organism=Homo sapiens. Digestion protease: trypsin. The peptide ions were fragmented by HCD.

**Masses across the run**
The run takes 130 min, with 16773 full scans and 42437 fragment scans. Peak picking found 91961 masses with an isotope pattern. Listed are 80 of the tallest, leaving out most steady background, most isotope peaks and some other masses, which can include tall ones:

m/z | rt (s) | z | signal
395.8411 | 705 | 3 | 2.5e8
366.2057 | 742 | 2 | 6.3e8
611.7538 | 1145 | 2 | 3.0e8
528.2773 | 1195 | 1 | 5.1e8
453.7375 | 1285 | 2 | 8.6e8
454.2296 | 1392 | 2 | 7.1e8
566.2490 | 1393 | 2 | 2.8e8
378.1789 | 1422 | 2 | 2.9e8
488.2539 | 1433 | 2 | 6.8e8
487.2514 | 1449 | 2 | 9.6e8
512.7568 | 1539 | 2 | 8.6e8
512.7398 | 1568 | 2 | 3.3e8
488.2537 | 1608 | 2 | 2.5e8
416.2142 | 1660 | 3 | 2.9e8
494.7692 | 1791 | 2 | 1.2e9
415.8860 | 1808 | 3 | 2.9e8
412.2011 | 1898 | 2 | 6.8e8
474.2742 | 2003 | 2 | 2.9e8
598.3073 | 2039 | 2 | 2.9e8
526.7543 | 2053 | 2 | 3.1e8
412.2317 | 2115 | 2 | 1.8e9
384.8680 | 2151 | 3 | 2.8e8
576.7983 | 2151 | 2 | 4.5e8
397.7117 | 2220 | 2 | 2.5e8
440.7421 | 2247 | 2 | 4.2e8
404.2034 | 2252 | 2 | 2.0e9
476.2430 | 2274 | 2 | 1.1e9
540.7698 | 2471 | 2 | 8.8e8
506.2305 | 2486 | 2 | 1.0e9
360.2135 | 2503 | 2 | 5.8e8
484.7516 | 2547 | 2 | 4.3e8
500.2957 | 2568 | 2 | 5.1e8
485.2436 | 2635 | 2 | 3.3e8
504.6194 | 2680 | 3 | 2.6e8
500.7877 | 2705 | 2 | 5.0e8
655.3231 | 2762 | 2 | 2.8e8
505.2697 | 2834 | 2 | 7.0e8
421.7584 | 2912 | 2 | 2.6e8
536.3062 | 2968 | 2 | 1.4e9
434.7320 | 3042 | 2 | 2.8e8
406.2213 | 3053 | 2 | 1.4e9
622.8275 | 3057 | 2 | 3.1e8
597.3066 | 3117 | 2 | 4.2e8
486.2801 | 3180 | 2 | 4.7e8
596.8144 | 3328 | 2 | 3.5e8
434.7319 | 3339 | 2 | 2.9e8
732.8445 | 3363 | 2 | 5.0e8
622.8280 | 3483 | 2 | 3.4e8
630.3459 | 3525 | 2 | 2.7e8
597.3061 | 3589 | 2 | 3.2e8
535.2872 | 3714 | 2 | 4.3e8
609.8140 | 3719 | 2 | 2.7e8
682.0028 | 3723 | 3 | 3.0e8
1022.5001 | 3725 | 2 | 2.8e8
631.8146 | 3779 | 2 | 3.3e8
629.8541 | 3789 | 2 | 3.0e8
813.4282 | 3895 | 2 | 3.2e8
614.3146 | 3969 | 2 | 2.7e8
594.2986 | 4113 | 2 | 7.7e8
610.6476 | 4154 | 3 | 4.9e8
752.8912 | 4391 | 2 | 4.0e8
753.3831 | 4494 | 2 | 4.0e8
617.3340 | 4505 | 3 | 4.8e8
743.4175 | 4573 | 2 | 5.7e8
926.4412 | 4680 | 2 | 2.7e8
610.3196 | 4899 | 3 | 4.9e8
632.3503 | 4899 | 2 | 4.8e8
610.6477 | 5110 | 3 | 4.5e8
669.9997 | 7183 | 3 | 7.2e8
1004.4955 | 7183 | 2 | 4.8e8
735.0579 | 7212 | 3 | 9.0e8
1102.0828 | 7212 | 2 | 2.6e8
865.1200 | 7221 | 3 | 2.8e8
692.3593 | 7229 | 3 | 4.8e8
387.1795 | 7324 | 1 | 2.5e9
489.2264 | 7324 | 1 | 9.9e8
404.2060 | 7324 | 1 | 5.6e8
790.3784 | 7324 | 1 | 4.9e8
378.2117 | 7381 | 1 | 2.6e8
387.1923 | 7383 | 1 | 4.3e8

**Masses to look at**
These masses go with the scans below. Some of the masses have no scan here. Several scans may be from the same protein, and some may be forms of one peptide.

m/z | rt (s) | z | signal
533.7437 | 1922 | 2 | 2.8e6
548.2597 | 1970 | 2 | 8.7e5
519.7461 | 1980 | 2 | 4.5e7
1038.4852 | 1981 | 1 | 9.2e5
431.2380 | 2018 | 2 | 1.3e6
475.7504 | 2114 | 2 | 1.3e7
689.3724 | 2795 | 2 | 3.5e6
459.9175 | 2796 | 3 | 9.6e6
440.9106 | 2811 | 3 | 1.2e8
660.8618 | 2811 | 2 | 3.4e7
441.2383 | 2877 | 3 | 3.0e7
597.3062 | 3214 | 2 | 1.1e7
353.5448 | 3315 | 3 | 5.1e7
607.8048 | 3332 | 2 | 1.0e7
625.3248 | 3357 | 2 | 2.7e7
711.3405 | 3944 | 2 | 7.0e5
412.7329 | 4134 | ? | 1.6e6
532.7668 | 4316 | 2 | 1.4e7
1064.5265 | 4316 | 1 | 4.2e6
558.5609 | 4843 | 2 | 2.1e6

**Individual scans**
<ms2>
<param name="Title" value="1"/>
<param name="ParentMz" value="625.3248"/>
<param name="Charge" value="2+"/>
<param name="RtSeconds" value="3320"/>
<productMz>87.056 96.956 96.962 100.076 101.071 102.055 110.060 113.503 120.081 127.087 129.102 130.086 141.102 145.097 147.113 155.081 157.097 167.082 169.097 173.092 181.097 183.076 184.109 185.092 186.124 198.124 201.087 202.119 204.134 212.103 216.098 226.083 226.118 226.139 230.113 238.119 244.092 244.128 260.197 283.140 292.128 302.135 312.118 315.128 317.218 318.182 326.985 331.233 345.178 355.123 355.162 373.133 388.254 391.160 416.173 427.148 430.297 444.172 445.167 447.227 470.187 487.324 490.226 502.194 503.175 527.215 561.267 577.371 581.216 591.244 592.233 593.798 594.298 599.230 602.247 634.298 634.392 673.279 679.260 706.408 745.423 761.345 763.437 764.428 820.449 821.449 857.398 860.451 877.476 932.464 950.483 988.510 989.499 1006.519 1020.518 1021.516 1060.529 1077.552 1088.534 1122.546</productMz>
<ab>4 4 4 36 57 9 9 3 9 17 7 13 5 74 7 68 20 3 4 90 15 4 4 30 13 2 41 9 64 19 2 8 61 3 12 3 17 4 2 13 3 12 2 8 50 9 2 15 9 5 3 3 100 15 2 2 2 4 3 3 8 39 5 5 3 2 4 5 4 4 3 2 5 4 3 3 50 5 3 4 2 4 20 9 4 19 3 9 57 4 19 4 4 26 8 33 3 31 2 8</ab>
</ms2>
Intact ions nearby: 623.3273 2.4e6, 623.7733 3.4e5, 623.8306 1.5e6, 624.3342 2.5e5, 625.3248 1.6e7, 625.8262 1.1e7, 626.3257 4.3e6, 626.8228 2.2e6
Putative peptide: TAAENEFVALK(cam) [25%] or TAAENE(cam)FVALK [10%]
These differ only in where the modification sits.
Protein: Keratin, type II cytoskeletal 75 (KRT75, O95678) (or a close relative), if the peptide is right
Matched peaks (top candidate): [(204.13, "y_1"), (317.22, "y_2"), (388.25, "y_3"), (487.32, "y_4"), (634.39, "y_5"), (763.44, "y_6"), (877.48, "y_7"), (1006.52, "y_8"), (1077.55, "y_9"), (173.09, "b_2"), (244.13, "b_3"), (186.12, "y_1-H2O"), (745.42, "y_6-H2O"), (860.45, "y_7-NH3"), (988.51, "y_8-H2O"), (989.50, "y_8-NH3"), (1060.53, "y_9-NH3"), (155.08, "b_2-H2O"), (226.12, "b_3-H2O"), (355.16, "b_4-H2O"), (470.19, "b_5-NH3"), (599.23, "b_6-NH3"), (145.10, "a_2"), (183.08, "internal AE-H2O"), (201.09, "internal AE"), (216.10, "internal EN-CO"), (226.08, "internal EN-H2O"), (244.09, "internal EN"), (315.13, "internal AEN"), (318.18, "internal FVA"), (355.12, "internal ENE-H2O"), (373.13, "internal ENE"), (391.16, "internal NEF"), (444.17, "internal AENE"), (490.23, "internal NEFV"), (87.06, "immonium N"), (102.06, "immonium E"), (120.08, "immonium F")]

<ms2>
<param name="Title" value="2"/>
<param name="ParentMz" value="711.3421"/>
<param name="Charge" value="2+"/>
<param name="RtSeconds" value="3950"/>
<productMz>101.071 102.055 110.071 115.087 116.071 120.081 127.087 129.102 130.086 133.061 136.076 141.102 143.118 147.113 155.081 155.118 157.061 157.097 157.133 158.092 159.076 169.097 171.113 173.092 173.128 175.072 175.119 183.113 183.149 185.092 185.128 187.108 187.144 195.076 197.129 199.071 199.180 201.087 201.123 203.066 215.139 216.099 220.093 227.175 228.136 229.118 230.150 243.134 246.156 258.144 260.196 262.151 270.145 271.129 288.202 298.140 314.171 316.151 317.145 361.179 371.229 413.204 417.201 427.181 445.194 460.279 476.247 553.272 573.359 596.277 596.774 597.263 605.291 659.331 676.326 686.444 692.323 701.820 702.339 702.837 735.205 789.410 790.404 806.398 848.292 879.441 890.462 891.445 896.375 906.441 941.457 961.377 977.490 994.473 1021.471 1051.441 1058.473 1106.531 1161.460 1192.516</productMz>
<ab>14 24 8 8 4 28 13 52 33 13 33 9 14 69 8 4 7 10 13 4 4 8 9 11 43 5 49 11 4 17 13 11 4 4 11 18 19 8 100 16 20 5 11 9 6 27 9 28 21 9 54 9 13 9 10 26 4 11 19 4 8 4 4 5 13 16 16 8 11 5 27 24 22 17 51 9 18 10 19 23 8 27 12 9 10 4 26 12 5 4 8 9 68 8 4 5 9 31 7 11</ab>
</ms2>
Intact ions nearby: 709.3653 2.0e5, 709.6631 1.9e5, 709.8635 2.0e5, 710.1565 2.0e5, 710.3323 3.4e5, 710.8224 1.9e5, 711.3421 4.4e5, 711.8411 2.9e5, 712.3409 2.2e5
Putative peptide: N(deam)SLESTLAETEAR [98%]
Protein: Keratin, type I cuticular Ha6 (KRT36, O76013) (or a close relative)
Matched peaks: [(175.12, "y_1"), (246.16, "y_2"), (476.25, "y_4"), (605.29, "y_5"), (676.33, "y_6"), (789.41, "y_7"), (890.46, "y_8"), (977.49, "y_9"), (1106.53, "y_10"), (203.07, "b_2"), (316.15, "b_3"), (445.19, "b_4"), (158.09, "y_1-NH3"), (298.14, "b_3-H2O"), (427.18, "b_4-H2O"), (175.07, "a_2"), (417.20, "a_4"), (702.34, "precursor-H2O^2"), (314.17, "internal LAE"), (102.06, "immonium E"), (702.84, "precursor-H2O^2 M+1")]

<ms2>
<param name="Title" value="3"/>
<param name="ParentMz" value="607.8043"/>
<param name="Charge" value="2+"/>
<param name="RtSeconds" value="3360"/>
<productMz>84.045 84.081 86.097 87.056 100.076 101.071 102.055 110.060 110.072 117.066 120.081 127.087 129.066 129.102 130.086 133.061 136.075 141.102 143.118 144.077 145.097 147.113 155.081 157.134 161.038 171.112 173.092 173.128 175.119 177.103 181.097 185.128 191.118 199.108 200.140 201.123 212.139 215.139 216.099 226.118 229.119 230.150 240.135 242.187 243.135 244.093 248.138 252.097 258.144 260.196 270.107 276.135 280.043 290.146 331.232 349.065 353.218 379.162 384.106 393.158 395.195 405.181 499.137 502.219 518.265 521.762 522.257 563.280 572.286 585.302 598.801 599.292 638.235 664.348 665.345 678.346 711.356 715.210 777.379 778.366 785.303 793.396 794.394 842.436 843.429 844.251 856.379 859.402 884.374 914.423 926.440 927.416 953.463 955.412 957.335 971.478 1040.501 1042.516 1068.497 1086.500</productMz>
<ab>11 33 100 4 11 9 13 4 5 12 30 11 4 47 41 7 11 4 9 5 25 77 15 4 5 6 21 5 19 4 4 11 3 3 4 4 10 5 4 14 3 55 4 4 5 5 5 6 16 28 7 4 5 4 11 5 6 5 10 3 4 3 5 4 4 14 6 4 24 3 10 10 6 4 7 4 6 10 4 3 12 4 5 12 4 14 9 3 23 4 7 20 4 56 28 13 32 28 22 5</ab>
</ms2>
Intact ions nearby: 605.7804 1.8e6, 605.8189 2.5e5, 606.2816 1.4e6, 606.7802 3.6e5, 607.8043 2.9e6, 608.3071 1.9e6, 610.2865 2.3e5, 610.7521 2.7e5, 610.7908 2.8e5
Putative peptide: TAAENEFVALK with a sodium ion in place of a proton (+21.982 Da); the site is not settled [90%]
Protein: Keratin, type II cytoskeletal 75 (KRT75, O95678) (or a close relative)
Matched peaks: [(147.11, "y_1"), (260.20, "y_2"), (331.23, "y_3"), (842.44, "y_7"), (971.48, "y_8"), (1042.52, "y_9"), (521.76, "y_9^2"), (173.09, "b_2"), (638.24, "b_6"), (785.30, "b_7"), (884.37, "b_8"), (955.41, "b_9"), (1068.50, "b_10"), (129.10, "y_1-H2O"), (130.09, "y_1-NH3"), (242.19, "y_2-H2O"), (953.46, "y_8-H2O"), (155.08, "b_2-H2O"), (226.12, "b_3-H2O"), (145.10, "a_2"), (856.38, "a_8"), (927.42, "a_9"), (1040.50, "a_10"), (598.80, "precursor-H2O^2"), (599.29, "precursor-NH3^2"), (143.12, "internal VA-CO"), (157.13, "internal AL-CO"), (171.11, "internal VA"), (185.13, "internal AL"), (216.10, "internal EN-CO"), (244.09, "internal EN"), (84.05, "immonium E-H2O"), (84.08, "immonium K-NH3"), (86.10, "immonium L/I"), (87.06, "immonium N"), (102.06, "immonium E"), (120.08, "immonium F")]

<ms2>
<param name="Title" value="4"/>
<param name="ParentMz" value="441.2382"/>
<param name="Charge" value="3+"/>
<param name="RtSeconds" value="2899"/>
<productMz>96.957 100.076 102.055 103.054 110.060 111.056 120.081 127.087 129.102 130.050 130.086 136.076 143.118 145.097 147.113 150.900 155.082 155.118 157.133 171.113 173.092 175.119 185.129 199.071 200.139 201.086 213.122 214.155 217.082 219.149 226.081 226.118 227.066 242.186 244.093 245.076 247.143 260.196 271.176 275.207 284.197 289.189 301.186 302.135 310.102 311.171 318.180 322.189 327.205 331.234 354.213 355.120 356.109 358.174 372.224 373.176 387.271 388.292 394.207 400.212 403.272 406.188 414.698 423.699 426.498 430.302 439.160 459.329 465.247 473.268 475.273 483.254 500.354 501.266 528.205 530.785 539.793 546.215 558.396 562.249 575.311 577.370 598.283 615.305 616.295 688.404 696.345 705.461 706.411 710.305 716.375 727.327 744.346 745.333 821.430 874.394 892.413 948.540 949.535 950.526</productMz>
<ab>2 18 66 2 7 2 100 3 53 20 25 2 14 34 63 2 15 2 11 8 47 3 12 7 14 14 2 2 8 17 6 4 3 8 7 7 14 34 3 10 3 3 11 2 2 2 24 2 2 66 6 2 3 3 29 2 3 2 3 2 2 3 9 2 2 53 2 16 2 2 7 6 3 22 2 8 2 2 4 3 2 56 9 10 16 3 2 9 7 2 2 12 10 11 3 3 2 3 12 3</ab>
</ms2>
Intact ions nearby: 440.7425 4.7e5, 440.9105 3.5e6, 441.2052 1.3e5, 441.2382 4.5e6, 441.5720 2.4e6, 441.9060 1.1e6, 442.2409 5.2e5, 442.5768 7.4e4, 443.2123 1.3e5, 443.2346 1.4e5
Relative to scan 3, the neutral mass is about 107.10 Da heavier. Recurring here: scan 3's b_2 and y_1. Moved by the same mass, divided by the ion's charge: scan 3's y_7 to 949.54 (y_8 here), y_9^2 to 575.31 (y_10^2 here).
Putative peptide: TAAEN(deam)EFVALKK [98%]
Protein: Keratin, type II cytoskeletal 75 (KRT75, O95678) (or a close relative)
Matched peaks: [(147.11, "y_1"), (275.21, "y_2"), (388.29, "y_3"), (459.33, "y_4"), (558.40, "y_5"), (705.46, "y_6"), (949.54, "y_8"), (475.27, "y_8^2"), (539.79, "y_9^2"), (575.31, "y_10^2"), (173.09, "b_2"), (373.18, "b_4"), (129.10, "y_1-H2O"), (130.09, "y_1-NH3"), (530.79, "y_9-H2O^2"), (155.08, "b_2-H2O"), (226.12, "b_3-H2O"), (145.10, "a_2"), (284.20, "internal VAL"), (318.18, "internal FVA"), (102.06, "immonium E"), (120.08, "immonium F")]

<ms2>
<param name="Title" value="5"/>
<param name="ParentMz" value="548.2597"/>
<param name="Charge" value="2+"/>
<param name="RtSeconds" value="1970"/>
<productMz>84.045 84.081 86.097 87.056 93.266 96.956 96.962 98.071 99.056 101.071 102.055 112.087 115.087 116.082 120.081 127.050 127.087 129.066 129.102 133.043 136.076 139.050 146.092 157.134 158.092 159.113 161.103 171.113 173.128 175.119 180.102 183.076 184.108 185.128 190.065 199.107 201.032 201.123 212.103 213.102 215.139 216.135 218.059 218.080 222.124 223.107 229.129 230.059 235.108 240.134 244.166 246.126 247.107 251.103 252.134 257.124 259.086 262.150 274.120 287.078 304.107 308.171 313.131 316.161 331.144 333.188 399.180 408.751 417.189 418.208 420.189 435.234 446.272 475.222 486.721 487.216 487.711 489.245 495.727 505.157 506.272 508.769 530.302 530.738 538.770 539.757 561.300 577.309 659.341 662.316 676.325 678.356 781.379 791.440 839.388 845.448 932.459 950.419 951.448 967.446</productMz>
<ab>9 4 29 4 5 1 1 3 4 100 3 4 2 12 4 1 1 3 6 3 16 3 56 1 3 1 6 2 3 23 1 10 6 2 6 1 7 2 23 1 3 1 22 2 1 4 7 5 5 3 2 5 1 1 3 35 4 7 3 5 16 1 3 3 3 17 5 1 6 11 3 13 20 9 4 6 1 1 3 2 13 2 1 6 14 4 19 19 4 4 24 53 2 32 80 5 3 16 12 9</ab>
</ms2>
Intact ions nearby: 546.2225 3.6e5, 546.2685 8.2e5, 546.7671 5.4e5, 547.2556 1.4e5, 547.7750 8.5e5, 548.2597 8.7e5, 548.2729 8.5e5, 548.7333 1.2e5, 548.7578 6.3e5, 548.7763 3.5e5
Putative peptide: (cam)-AQYDDIASR [90%]
Matched peaks: [(175.12, "y_1"), (262.15, "y_2"), (333.19, "y_3"), (446.27, "y_4"), (561.30, "y_5"), (676.33, "y_6"), (839.39, "y_7"), (967.45, "y_8"), (129.07, "b_1"), (257.12, "b_2"), (420.19, "b_3"), (158.09, "y_1-NH3"), (316.16, "y_3-NH3"), (950.42, "y_8-NH3"), (475.22, "y_8-H2O^2"), (101.07, "a_1"), (229.13, "a_2"), (157.13, "internal IA-CO"), (185.13, "internal IA"), (84.05, "immonium Q-NH3"), (86.10, "immonium L/I"), (112.09, "immonium R-NH3"), (136.08, "immonium Y")]

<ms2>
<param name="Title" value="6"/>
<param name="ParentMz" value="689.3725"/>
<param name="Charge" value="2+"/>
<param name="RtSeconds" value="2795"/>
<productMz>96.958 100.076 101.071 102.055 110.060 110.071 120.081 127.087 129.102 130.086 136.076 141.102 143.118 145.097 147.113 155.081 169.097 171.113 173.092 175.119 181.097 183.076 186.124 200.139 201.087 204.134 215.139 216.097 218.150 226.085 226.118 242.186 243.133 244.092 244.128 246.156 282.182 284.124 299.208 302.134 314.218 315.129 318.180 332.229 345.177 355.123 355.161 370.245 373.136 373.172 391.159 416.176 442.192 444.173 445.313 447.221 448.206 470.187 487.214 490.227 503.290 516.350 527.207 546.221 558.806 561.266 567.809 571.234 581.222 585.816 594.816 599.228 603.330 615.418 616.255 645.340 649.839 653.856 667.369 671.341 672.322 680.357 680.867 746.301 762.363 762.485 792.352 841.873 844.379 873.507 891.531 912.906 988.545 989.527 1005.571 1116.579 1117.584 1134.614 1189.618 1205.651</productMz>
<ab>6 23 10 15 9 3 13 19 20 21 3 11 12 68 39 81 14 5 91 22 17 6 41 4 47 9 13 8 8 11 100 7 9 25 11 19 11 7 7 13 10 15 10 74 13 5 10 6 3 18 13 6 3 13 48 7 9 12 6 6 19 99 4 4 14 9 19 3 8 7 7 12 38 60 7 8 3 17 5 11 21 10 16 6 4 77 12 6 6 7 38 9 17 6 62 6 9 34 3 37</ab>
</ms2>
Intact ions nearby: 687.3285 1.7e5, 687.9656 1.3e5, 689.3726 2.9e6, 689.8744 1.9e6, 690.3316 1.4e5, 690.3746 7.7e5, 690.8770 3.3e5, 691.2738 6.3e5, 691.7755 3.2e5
Against scan 4, this peptide measures about 56.04 Da heavier. Shared peaks include that scan's b_2, b_4 and y_1. Moved by the same mass, divided by the ion's charge: that scan's y_8 to 1005.57, y_8^2 to 503.29, y_9^2 to 567.81, y_10^2 to 603.33.
Putative peptide: TAAENEFVALK(cam)K [75%]
Protein: Keratin, type II cytoskeletal 75 (KRT75, O95678) (or a close relative), if the peptide is right
Matched peaks: [(147.11, "y_1"), (332.23, "y_2"), (445.31, "y_3"), (516.35, "y_4"), (615.42, "y_5"), (762.49, "y_6"), (891.53, "y_7"), (1005.57, "y_8"), (503.29, "y_8^2"), (1134.61, "y_9"), (567.81, "y_9^2"), (1205.65, "y_10"), (603.33, "y_10^2"), (173.09, "b_2"), (244.13, "b_3"), (373.17, "b_4"), (487.21, "b_5"), (616.26, "b_6"), (129.10, "y_1-H2O"), (130.09, "y_1-NH3"), (314.22, "y_2-H2O"), (988.55, "y_8-NH3"), (1117.58, "y_9-NH3"), (558.81, "y_9-H2O^2"), (594.82, "y_10-NH3^2"), (155.08, "b_2-H2O"), (226.12, "b_3-H2O"), (355.16, "b_4-H2O"), (470.19, "b_5-NH3"), (599.23, "b_6-NH3"), (746.30, "b_7-NH3"), (844.38, "b_8-H2O"), (145.10, "a_2"), (345.18, "a_4"), (143.12, "internal VA-CO"), (171.11, "internal VA"), (183.08, "internal AE-H2O"), (201.09, "internal AE"), (216.10, "internal EN-CO"), (244.09, "internal EN"), (299.21, "internal LK(cam)"), (315.13, "internal AEN"), (318.18, "internal FVA"), (355.12, "internal ENE-H2O"), (370.25, "internal ALK(cam)"), (373.14, "internal ENE"), (391.16, "internal NEF"), (444.17, "internal AENE"), (447.22, "internal EFVA"), (490.23, "internal NEFV"), (102.06, "immonium E"), (120.08, "immonium F")]

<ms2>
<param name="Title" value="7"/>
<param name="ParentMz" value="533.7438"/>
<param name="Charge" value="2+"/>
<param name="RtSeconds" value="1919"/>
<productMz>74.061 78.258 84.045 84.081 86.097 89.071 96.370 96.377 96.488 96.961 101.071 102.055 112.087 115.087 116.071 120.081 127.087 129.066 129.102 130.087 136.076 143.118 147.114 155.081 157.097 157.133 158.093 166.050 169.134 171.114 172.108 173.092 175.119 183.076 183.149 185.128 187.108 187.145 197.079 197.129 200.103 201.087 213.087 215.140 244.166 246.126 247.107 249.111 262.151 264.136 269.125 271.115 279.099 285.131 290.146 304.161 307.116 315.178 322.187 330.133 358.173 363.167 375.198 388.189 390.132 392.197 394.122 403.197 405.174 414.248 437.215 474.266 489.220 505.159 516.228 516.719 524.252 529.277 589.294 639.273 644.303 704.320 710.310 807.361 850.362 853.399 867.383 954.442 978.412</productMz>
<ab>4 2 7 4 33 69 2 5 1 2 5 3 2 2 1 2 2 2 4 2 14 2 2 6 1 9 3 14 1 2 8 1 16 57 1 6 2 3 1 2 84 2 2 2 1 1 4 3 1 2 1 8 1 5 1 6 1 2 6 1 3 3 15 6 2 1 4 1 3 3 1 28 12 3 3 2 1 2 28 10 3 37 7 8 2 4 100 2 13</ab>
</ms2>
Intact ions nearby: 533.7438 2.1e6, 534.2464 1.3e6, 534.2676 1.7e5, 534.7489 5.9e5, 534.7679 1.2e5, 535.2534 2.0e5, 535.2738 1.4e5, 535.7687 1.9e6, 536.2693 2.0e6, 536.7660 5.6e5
Putative peptide: AQYDDIAS(fo)R [80%]
Matched peaks: [(175.12, "y_1"), (290.15, "y_2"), (474.27, "y_4"), (589.29, "y_5"), (704.32, "y_6"), (867.38, "y_7"), (200.10, "b_2"), (363.17, "b_3"), (158.09, "y_1-NH3"), (850.36, "y_7-NH3"), (978.41, "y_8-NH3"), (489.22, "y_8-H2O^2"), (183.08, "b_2-NH3"), (172.11, "a_2"), (157.13, "internal IA-CO"), (185.13, "internal IA"), (279.10, "internal YD"), (394.12, "internal YDD"), (84.05, "immonium Q-NH3"), (86.10, "immonium L/I"), (101.07, "immonium Q"), (112.09, "immonium R-NH3"), (136.08, "immonium Y")]

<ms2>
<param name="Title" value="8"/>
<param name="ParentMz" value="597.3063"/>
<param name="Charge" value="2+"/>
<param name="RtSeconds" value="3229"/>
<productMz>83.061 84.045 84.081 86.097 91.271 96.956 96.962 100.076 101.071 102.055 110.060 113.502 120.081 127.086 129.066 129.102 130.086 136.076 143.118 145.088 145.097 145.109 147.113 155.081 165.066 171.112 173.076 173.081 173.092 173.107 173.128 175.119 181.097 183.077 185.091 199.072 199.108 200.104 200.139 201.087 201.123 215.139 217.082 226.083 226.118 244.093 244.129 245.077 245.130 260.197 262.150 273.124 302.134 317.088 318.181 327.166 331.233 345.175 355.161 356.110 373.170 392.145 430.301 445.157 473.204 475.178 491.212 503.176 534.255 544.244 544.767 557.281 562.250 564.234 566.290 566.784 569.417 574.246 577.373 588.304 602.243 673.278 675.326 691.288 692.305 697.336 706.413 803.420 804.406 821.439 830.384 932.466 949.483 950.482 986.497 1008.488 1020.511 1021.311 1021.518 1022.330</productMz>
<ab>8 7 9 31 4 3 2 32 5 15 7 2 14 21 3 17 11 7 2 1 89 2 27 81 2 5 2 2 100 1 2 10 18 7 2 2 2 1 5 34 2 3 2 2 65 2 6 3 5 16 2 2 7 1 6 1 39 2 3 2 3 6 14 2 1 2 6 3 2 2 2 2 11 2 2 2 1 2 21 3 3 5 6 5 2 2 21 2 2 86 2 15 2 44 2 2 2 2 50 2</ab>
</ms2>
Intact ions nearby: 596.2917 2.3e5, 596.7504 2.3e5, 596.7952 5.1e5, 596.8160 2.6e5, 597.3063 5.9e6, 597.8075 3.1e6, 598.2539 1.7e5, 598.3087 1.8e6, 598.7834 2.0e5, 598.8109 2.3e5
Against scan 4, the neutral mass is about 128.09 Da lighter. Shared peaks include scan 4's b_2, b_4 and y_1. Moved by the same mass: that scan's y_3 to 260.20 (y_2 here), y_4 to 331.23 (y_3 here), y_5 to 430.30 (y_4 here), y_6 to 577.37 (y_5 here), y_8 to 821.44 (y_7 here).
Putative peptide: TAAEN(deam)EFVALK [99%]
Protein: Keratin, type II cytoskeletal 75 (KRT75, O95678) (or a close relative)
Matched peaks: [(147.11, "y_1"), (260.20, "y_2"), (331.23, "y_3"), (430.30, "y_4"), (577.37, "y_5"), (706.41, "y_6"), (821.44, "y_7"), (950.48, "y_8"), (1021.52, "y_9"), (173.09, "b_2"), (244.13, "b_3"), (373.17, "b_4"), (129.10, "y_1-H2O"), (130.09, "y_1-NH3"), (804.41, "y_7-NH3"), (932.47, "y_8-H2O"), (155.08, "b_2-H2O"), (226.12, "b_3-H2O"), (355.16, "b_4-H2O"), (145.10, "a_2"), (345.18, "a_4"), (588.30, "precursor-H2O^2"), (143.12, "internal VA-CO"), (171.11, "internal VA"), (183.08, "internal AE-H2O"), (201.09, "internal AE"), (217.08, "internal EN(deam)-CO"), (245.08, "internal EN(deam)"), (318.18, "internal FVA"), (392.15, "internal N(deam)EF"), (445.16, "internal AEN(deam)E"), (491.21, "internal N(deam)EFV"), (84.05, "immonium E-H2O"), (84.08, "immonium K-NH3"), (86.10, "immonium L/I"), (102.06, "immonium E"), (120.08, "immonium F")]

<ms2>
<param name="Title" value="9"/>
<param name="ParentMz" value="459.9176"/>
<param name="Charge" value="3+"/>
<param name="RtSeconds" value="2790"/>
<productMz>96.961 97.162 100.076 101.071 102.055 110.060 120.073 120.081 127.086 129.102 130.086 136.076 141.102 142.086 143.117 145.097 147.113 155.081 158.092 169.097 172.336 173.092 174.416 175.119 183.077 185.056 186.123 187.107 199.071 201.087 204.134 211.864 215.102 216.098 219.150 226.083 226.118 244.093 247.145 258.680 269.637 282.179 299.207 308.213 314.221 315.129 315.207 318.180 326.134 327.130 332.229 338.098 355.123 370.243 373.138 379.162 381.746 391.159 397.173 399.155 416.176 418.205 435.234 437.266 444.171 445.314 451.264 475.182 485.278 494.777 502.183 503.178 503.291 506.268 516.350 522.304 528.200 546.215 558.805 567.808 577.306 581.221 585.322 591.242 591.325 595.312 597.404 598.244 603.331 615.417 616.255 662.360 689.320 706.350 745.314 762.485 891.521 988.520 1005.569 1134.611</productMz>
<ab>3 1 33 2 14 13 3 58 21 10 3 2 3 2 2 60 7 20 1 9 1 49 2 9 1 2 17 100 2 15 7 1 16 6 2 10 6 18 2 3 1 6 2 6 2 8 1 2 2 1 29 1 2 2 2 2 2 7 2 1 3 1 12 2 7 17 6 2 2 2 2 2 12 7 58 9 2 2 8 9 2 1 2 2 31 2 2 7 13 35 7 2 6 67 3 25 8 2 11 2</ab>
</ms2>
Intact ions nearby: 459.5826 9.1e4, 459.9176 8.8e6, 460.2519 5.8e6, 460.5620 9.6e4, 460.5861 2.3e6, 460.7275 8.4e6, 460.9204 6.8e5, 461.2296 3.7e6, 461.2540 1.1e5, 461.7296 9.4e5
Relative to scan 4, this peptide measures about 56.04 Da heavier. The peaks in common include that scan's b_2 and y_1. Moved by the same mass, divided by the ion's charge: that scan's y_8 to 1005.57, y_8^2 to 503.29, y_9^2 to 567.81, y_10^2 to 603.33.
Putative peptide: TAAENEFVALK(cam)K [65%] or TAAENEFVALKK(cam) [10%]
These differ only in where the modification sits.
Protein: Keratin, type II cytoskeletal 75 (KRT75, O95678) (or a close relative), if the peptide is right
Matched peaks (top candidate): [(147.11, "y_1"), (332.23, "y_2"), (445.31, "y_3"), (516.35, "y_4"), (258.68, "y_4^2"), (615.42, "y_5"), (308.21, "y_5^2"), (762.49, "y_6"), (381.75, "y_6^2"), (891.52, "y_7"), (1005.57, "y_8"), (503.29, "y_8^2"), (1134.61, "y_9"), (567.81, "y_9^2"), (603.33, "y_10^2"), (173.09, "b_2"), (616.26, "b_6"), (129.10, "y_1-H2O"), (130.09, "y_1-NH3"), (314.22, "y_2-H2O"), (315.21, "y_2-NH3"), (437.27, "y_7-H2O^2"), (494.78, "y_8-NH3^2"), (558.81, "y_9-H2O^2"), (155.08, "b_2-H2O"), (226.12, "b_3-H2O"), (598.24, "b_6-H2O"), (745.31, "b_7-H2O"), (145.10, "a_2"), (183.08, "internal AE-H2O"), (201.09, "internal AE"), (216.10, "internal EN-CO"), (219.15, "internal FV-CO"), (226.08, "internal EN-H2O"), (244.09, "internal EN"), (247.15, "internal FV"), (299.21, "internal LK(cam)"), (315.13, "internal AEN"), (318.18, "internal FVA"), (370.24, "internal ALK(cam)"), (391.16, "internal NEF"), (444.17, "internal AENE"), (102.06, "immonium E"), (120.08, "immonium F")]

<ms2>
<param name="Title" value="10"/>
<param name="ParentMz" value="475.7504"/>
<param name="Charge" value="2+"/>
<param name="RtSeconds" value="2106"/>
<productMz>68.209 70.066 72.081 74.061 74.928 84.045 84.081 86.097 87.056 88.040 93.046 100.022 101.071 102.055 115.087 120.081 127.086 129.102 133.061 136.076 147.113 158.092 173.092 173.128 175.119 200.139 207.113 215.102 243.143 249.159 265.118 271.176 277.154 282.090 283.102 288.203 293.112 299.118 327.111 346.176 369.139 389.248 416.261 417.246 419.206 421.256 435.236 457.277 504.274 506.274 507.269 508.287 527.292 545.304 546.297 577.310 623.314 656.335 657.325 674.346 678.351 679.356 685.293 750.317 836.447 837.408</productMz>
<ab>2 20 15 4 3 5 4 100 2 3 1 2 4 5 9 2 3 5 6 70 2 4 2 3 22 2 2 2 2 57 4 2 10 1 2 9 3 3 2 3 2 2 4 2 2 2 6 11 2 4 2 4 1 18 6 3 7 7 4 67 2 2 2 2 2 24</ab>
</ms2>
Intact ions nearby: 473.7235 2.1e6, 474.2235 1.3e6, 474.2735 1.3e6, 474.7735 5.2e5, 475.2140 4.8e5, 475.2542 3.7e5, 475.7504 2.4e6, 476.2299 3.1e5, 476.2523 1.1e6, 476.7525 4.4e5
Putative peptide: LYQEEIR [95%]
Matched peaks: [(175.12, "y_1"), (288.20, "y_2"), (417.25, "y_3"), (674.35, "y_5"), (837.41, "y_6"), (419.21, "y_6^2"), (277.15, "b_2"), (158.09, "y_1-NH3"), (271.18, "y_2-NH3"), (656.34, "y_5-H2O"), (657.33, "y_5-NH3"), (249.16, "a_2"), (84.05, "immonium E-H2O"), (86.10, "immonium L/I"), (101.07, "immonium Q"), (102.06, "immonium E"), (136.08, "immonium Y")]

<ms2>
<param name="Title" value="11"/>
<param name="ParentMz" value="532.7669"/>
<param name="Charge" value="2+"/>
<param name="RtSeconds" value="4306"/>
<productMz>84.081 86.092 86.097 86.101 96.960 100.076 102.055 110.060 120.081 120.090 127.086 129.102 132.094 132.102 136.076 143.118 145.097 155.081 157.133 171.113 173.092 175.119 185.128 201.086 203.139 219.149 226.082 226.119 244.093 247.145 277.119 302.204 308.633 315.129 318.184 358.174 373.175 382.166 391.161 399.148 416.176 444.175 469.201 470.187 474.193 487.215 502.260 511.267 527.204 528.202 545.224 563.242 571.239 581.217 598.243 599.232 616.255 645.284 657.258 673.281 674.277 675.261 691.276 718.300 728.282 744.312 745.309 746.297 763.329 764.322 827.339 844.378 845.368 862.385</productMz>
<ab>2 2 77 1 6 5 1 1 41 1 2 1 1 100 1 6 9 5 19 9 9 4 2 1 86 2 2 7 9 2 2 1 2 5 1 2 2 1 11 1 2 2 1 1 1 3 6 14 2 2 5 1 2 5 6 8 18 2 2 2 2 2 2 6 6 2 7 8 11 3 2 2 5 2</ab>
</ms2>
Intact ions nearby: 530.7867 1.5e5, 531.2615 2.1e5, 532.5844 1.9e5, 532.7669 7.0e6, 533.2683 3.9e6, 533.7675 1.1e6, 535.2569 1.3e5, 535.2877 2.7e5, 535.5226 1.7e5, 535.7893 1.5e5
Putative peptide: TAAENEFVAL [99%]
Protein: Keratin, type II cytoskeletal 75 (KRT75, O95678) (or a close relative)
Matched peaks: [(132.10, "y_1"), (203.14, "y_2"), (302.20, "y_3"), (173.09, "b_2"), (373.18, "b_4"), (487.22, "b_5"), (616.26, "b_6"), (763.33, "b_7"), (862.39, "b_8"), (185.13, "y_2-H2O"), (155.08, "b_2-H2O"), (226.12, "b_3-H2O"), (469.20, "b_5-H2O"), (470.19, "b_5-NH3"), (598.24, "b_6-H2O"), (599.23, "b_6-NH3"), (745.31, "b_7-H2O"), (746.30, "b_7-NH3"), (844.38, "b_8-H2O"), (845.37, "b_8-NH3"), (145.10, "a_2"), (143.12, "internal VA-CO"), (171.11, "internal VA"), (201.09, "internal AE"), (219.15, "internal FV-CO"), (226.08, "internal EN-H2O"), (244.09, "internal EN"), (247.15, "internal FV"), (277.12, "internal EF"), (315.13, "internal AEN"), (318.18, "internal FVA"), (391.16, "internal NEF"), (444.18, "internal AENE"), (86.10, "immonium L/I"), (102.06, "immonium E"), (120.08, "immonium F")]

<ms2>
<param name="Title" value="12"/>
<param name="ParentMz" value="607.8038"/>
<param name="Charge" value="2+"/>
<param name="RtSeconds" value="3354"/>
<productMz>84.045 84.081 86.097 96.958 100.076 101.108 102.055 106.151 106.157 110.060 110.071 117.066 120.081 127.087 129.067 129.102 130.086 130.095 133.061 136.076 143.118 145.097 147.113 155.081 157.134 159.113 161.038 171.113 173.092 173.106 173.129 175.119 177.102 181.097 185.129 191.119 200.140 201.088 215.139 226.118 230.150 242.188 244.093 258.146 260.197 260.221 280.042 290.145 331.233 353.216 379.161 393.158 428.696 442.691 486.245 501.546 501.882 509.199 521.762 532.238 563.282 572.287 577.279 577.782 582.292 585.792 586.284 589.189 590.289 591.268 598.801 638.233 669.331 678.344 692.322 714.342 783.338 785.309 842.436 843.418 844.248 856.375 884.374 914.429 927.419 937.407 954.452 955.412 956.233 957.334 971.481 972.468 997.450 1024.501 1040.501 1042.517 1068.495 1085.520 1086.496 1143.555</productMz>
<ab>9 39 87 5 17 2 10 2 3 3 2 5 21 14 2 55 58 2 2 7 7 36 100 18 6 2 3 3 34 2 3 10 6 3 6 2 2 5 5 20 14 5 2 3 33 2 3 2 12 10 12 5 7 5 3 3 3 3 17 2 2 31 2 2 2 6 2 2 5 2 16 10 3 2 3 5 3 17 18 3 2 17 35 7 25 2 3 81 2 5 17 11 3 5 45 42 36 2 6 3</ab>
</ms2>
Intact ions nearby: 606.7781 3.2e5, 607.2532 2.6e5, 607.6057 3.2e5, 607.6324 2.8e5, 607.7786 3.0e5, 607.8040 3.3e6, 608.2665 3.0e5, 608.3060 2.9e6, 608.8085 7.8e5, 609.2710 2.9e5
The same precursor as scan 3 and at about the same time. A modification may sit on another residue here, which would move the fragments between the two sites. Shared peaks include that scan's b_9, b_10, y_1, y_2, y_3, y_8, y_9 and y_9^2.
Putative peptide: TAAENEFVALK + a sodium ion in place of a proton (+21.982 Da) (site open) [90%]
Protein: Keratin, type II cytoskeletal 75 (KRT75, O95678) (or a close relative)
Matched peaks: [(147.11, "y_1"), (260.20, "y_2"), (331.23, "y_3"), (971.48, "y_8"), (486.25, "y_8^2"), (1042.52, "y_9"), (521.76, "y_9^2"), (173.09, "b_2"), (509.20, "b_5"), (638.23, "b_6"), (785.31, "b_7"), (884.37, "b_8"), (955.41, "b_9"), (1068.50, "b_10"), (129.10, "y_1-H2O"), (130.09, "y_1-NH3"), (242.19, "y_2-H2O"), (954.45, "y_8-NH3"), (1024.50, "y_9-H2O"), (155.08, "b_2-H2O"), (226.12, "b_3-H2O"), (937.41, "b_9-H2O"), (145.10, "a_2"), (856.38, "a_8"), (927.42, "a_9"), (1040.50, "a_10"), (598.80, "precursor-H2O^2"), (143.12, "internal VA-CO"), (157.13, "internal AL-CO"), (171.11, "internal VA"), (185.13, "internal AL"), (244.09, "internal NE"), (84.05, "immonium E-H2O"), (84.08, "immonium K-NH3"), (86.10, "immonium L/I"), (101.11, "immonium K"), (102.06, "immonium E"), (120.08, "immonium F")]

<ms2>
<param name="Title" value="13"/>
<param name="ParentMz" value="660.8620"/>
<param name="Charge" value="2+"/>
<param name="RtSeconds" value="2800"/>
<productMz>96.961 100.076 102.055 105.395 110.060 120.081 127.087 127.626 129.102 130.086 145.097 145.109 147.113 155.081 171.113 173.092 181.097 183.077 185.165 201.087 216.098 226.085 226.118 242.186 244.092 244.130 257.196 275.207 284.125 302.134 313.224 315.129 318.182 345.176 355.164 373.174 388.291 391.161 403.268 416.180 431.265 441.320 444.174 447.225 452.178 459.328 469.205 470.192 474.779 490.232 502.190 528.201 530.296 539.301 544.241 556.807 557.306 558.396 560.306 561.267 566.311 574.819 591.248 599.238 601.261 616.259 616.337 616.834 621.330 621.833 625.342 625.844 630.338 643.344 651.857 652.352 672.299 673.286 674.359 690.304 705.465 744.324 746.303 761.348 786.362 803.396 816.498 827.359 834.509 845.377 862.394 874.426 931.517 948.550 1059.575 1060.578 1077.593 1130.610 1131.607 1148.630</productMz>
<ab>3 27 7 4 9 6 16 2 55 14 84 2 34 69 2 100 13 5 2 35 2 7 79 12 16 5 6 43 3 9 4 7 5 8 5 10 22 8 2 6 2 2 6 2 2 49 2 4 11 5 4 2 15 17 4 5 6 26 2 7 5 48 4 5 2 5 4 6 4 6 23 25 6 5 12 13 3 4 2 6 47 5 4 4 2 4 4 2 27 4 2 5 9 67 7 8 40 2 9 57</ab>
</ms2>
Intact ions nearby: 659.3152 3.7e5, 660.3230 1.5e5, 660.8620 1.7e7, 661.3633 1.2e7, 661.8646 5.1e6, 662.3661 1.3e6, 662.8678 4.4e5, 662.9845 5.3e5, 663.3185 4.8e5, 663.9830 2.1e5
Putative peptide: ATAENEFVALKK [90%]
Protein: Keratin, type II cuticular Hb6 (KRT86, O43790) (or a close relative)
Matched peaks: [(147.11, "y_1"), (275.21, "y_2"), (388.29, "y_3"), (459.33, "y_4"), (558.40, "y_5"), (705.47, "y_6"), (834.51, "y_7"), (948.55, "y_8"), (474.78, "y_8^2"), (1077.59, "y_9"), (539.30, "y_9^2"), (1148.63, "y_10"), (574.82, "y_10^2"), (625.34, "y_11^2"), (173.09, "b_2"), (244.13, "b_3"), (373.17, "b_4"), (616.26, "b_6"), (862.39, "b_8"), (129.10, "y_1-H2O"), (130.09, "y_1-NH3"), (257.20, "y_2-H2O"), (441.32, "y_4-H2O"), (816.50, "y_7-H2O"), (931.52, "y_8-NH3"), (1059.58, "y_9-H2O"), (530.30, "y_9-H2O^2"), (1130.61, "y_10-H2O"), (1131.61, "y_10-NH3"), (566.31, "y_10-NH3^2"), (616.34, "y_11-H2O^2"), (616.83, "y_11-NH3^2"), (155.08, "b_2-H2O"), (226.12, "b_3-H2O"), (355.16, "b_4-H2O"), (469.21, "b_5-H2O"), (470.19, "b_5-NH3"), (746.30, "b_7-NH3"), (145.10, "a_2"), (345.18, "a_4"), (651.86, "precursor-H2O^2"), (652.35, "precursor-NH3^2"), (171.11, "internal VA"), (183.08, "internal AE-H2O"), (201.09, "internal AE"), (216.10, "internal EN-CO"), (242.19, "internal LK"), (244.09, "internal EN"), (284.13, "internal TAE-H2O"), (302.13, "internal TAE"), (313.22, "internal ALK"), (315.13, "internal AEN"), (318.18, "internal FVA"), (391.16, "internal NEF"), (416.18, "internal TAEN"), (431.27, "internal FVAL"), (444.17, "internal AENE"), (447.23, "internal EFVA"), (490.23, "internal NEFV"), (102.06, "immonium E"), (120.08, "immonium F"), (625.84, "y_11^2 M+1"), (1060.58, "y_9-H2O M+1")]

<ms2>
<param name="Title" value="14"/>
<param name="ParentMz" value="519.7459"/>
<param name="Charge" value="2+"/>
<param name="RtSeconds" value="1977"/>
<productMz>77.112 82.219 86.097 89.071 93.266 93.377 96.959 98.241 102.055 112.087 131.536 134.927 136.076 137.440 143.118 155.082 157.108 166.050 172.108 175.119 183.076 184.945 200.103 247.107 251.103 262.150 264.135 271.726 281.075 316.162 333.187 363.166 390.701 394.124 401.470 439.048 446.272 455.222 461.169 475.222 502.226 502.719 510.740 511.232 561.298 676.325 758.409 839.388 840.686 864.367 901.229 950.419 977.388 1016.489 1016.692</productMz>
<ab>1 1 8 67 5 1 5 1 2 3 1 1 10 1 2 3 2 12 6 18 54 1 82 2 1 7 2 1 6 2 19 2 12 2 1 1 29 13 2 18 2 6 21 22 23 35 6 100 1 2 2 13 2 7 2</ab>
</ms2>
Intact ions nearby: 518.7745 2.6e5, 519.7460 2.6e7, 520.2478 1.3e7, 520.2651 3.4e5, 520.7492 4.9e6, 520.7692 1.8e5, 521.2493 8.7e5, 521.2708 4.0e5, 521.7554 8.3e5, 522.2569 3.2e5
Against scan 5, the neutral mass is about 57.03 Da lighter. Shared peaks include that scan's y_1, y_2, y_3, y_4, y_5, y_6 and y_7. Moved by the same mass: that scan's b_2 to 200.10, b_3 to 363.17.
Putative peptide: AQYDDIASR [99%]
Matched peaks: [(175.12, "y_1"), (262.15, "y_2"), (333.19, "y_3"), (446.27, "y_4"), (561.30, "y_5"), (676.33, "y_6"), (839.39, "y_7"), (200.10, "b_2"), (363.17, "b_3"), (864.37, "b_8"), (157.11, "y_1-H2O"), (316.16, "y_3-NH3"), (950.42, "y_8-NH3"), (475.22, "y_8-H2O^2"), (183.08, "b_2-NH3"), (461.17, "b_4-NH3"), (172.11, "a_2"), (510.74, "precursor-H2O^2"), (511.23, "precursor-NH3^2"), (394.12, "internal YDD"), (86.10, "immonium L/I"), (112.09, "immonium R-NH3"), (136.08, "immonium Y")]

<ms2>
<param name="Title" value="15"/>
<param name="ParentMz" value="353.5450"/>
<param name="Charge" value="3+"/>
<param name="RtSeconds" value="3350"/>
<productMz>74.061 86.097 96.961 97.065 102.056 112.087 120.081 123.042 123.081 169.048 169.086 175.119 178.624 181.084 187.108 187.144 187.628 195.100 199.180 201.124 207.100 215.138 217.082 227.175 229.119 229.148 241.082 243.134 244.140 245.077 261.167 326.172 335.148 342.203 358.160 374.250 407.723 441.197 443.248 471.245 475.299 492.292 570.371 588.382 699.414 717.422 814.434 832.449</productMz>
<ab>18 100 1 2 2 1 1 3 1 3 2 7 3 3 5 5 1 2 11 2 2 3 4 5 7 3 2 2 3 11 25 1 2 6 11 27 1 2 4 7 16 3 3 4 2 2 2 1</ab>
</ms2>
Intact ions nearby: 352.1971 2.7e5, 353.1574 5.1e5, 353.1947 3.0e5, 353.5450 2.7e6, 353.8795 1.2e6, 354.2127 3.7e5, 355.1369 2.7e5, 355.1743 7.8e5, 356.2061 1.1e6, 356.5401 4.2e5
Putative peptide: (ac)-SVIENAKKK [45%]
Protein: MICOS complex subunit MIC60 (IMMT, Q16891), if the peptide is right
Matched peaks: [(74.06, "y_1^2"), (588.38, "y_5"), (717.42, "y_6"), (229.12, "b_2"), (342.20, "b_3"), (471.25, "b_4"), (699.41, "y_6-H2O"), (102.06, "a_1"), (201.12, "a_2"), (443.25, "a_4"), (215.14, "internal IE-CO"), (243.13, "internal IE"), (86.10, "immonium L/I")]

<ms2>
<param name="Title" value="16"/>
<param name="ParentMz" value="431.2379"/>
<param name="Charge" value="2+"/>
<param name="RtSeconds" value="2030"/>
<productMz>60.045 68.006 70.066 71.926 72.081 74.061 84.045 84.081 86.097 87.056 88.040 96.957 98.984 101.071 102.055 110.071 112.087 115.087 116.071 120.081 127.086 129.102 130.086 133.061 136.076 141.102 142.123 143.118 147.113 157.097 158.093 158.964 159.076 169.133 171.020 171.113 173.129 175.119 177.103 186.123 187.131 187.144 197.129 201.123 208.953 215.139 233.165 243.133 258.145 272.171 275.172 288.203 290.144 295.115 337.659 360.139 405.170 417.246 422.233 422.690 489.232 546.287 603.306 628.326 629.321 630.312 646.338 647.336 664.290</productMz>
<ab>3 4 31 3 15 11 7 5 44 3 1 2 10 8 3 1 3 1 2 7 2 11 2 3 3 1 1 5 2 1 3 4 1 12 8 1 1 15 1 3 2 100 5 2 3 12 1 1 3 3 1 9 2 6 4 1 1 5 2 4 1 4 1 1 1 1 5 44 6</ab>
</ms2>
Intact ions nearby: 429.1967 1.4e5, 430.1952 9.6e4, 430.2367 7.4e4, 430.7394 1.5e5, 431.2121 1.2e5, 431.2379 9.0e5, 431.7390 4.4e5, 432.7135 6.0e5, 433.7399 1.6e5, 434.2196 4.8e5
Putative peptide: TITEEIR [99%]
Protein: Keratin, type I cuticular Ha6 (KRT36, O76013) (or a close relative)
Matched peaks: [(175.12, "y_1"), (288.20, "y_2"), (417.25, "y_3"), (546.29, "y_4"), (647.34, "y_5"), (215.14, "b_2"), (158.09, "y_1-NH3"), (629.32, "y_5-H2O"), (630.31, "y_5-NH3"), (197.13, "b_2-H2O"), (74.06, "a_1"), (187.14, "a_2"), (422.23, "precursor-H2O^2"), (243.13, "internal EI"), (360.14, "internal TEE"), (84.05, "immonium E-H2O"), (86.10, "immonium L/I"), (102.06, "immonium E"), (112.09, "immonium R-NH3")]

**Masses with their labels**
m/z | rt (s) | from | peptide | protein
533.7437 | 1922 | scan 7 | AQYDDIAS(fo)R (uncertain) | -
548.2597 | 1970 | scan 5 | (cam)-AQYDDIASR | -
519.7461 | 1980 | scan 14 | AQYDDIASR | -
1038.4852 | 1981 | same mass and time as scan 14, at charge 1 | AQYDDIASR | -
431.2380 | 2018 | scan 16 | TITEEIR | KRT36 (or a close relative)
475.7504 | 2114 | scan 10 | LYQEEIR | -
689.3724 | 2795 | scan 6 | TAAENEFVALK(cam)K (uncertain) | KRT75 (or a close relative), if the peptide is right
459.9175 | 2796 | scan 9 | TAAENEFVALK(cam)K (uncertain) | KRT75 (or a close relative), if the peptide is right
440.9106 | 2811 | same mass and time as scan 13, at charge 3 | ATAENEFVALKK | KRT86 (or a close relative)
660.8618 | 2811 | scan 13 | ATAENEFVALKK | KRT86 (or a close relative)
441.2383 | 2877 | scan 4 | TAAEN(deam)EFVALKK | KRT75 (or a close relative)
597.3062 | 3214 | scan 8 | TAAEN(deam)EFVALK | KRT75 (or a close relative)
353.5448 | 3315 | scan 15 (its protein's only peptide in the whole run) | (ac)-SVIENAKKK (only a guess) | IMMT, if the peptide is right (rests on one peptide)
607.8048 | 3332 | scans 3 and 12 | TAAENEFVALK and a sodium ion in place of a proton (+21.982 Da), position not fixed by the fragments | KRT75 (or a close relative)
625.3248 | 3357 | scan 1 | TAAENEFVALK(cam) (only a guess) | KRT75 (or a close relative), if the peptide is right
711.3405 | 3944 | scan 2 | N(deam)SLESTLAETEAR | KRT36 (or a close relative)
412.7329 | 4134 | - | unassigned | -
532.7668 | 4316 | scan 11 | TAAENEFVAL | KRT75 (or a close relative)
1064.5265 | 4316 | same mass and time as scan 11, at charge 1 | TAAENEFVAL | KRT75 (or a close relative)
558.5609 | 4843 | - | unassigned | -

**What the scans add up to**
- Scans 2 and 16: 2 peptides of Keratin, type I cuticular Ha6 (KRT36, O76013). These scans cover residues 331-343 and 445-451 of its 467 residues.
- Scans 3, 4, 8, 11 and 12: 3 peptides of Keratin, type II cytoskeletal 75 (KRT75, O95678). These scans cover residues 247-258 of its 551 residues. Scans 1, 6 and 9 may belong here too.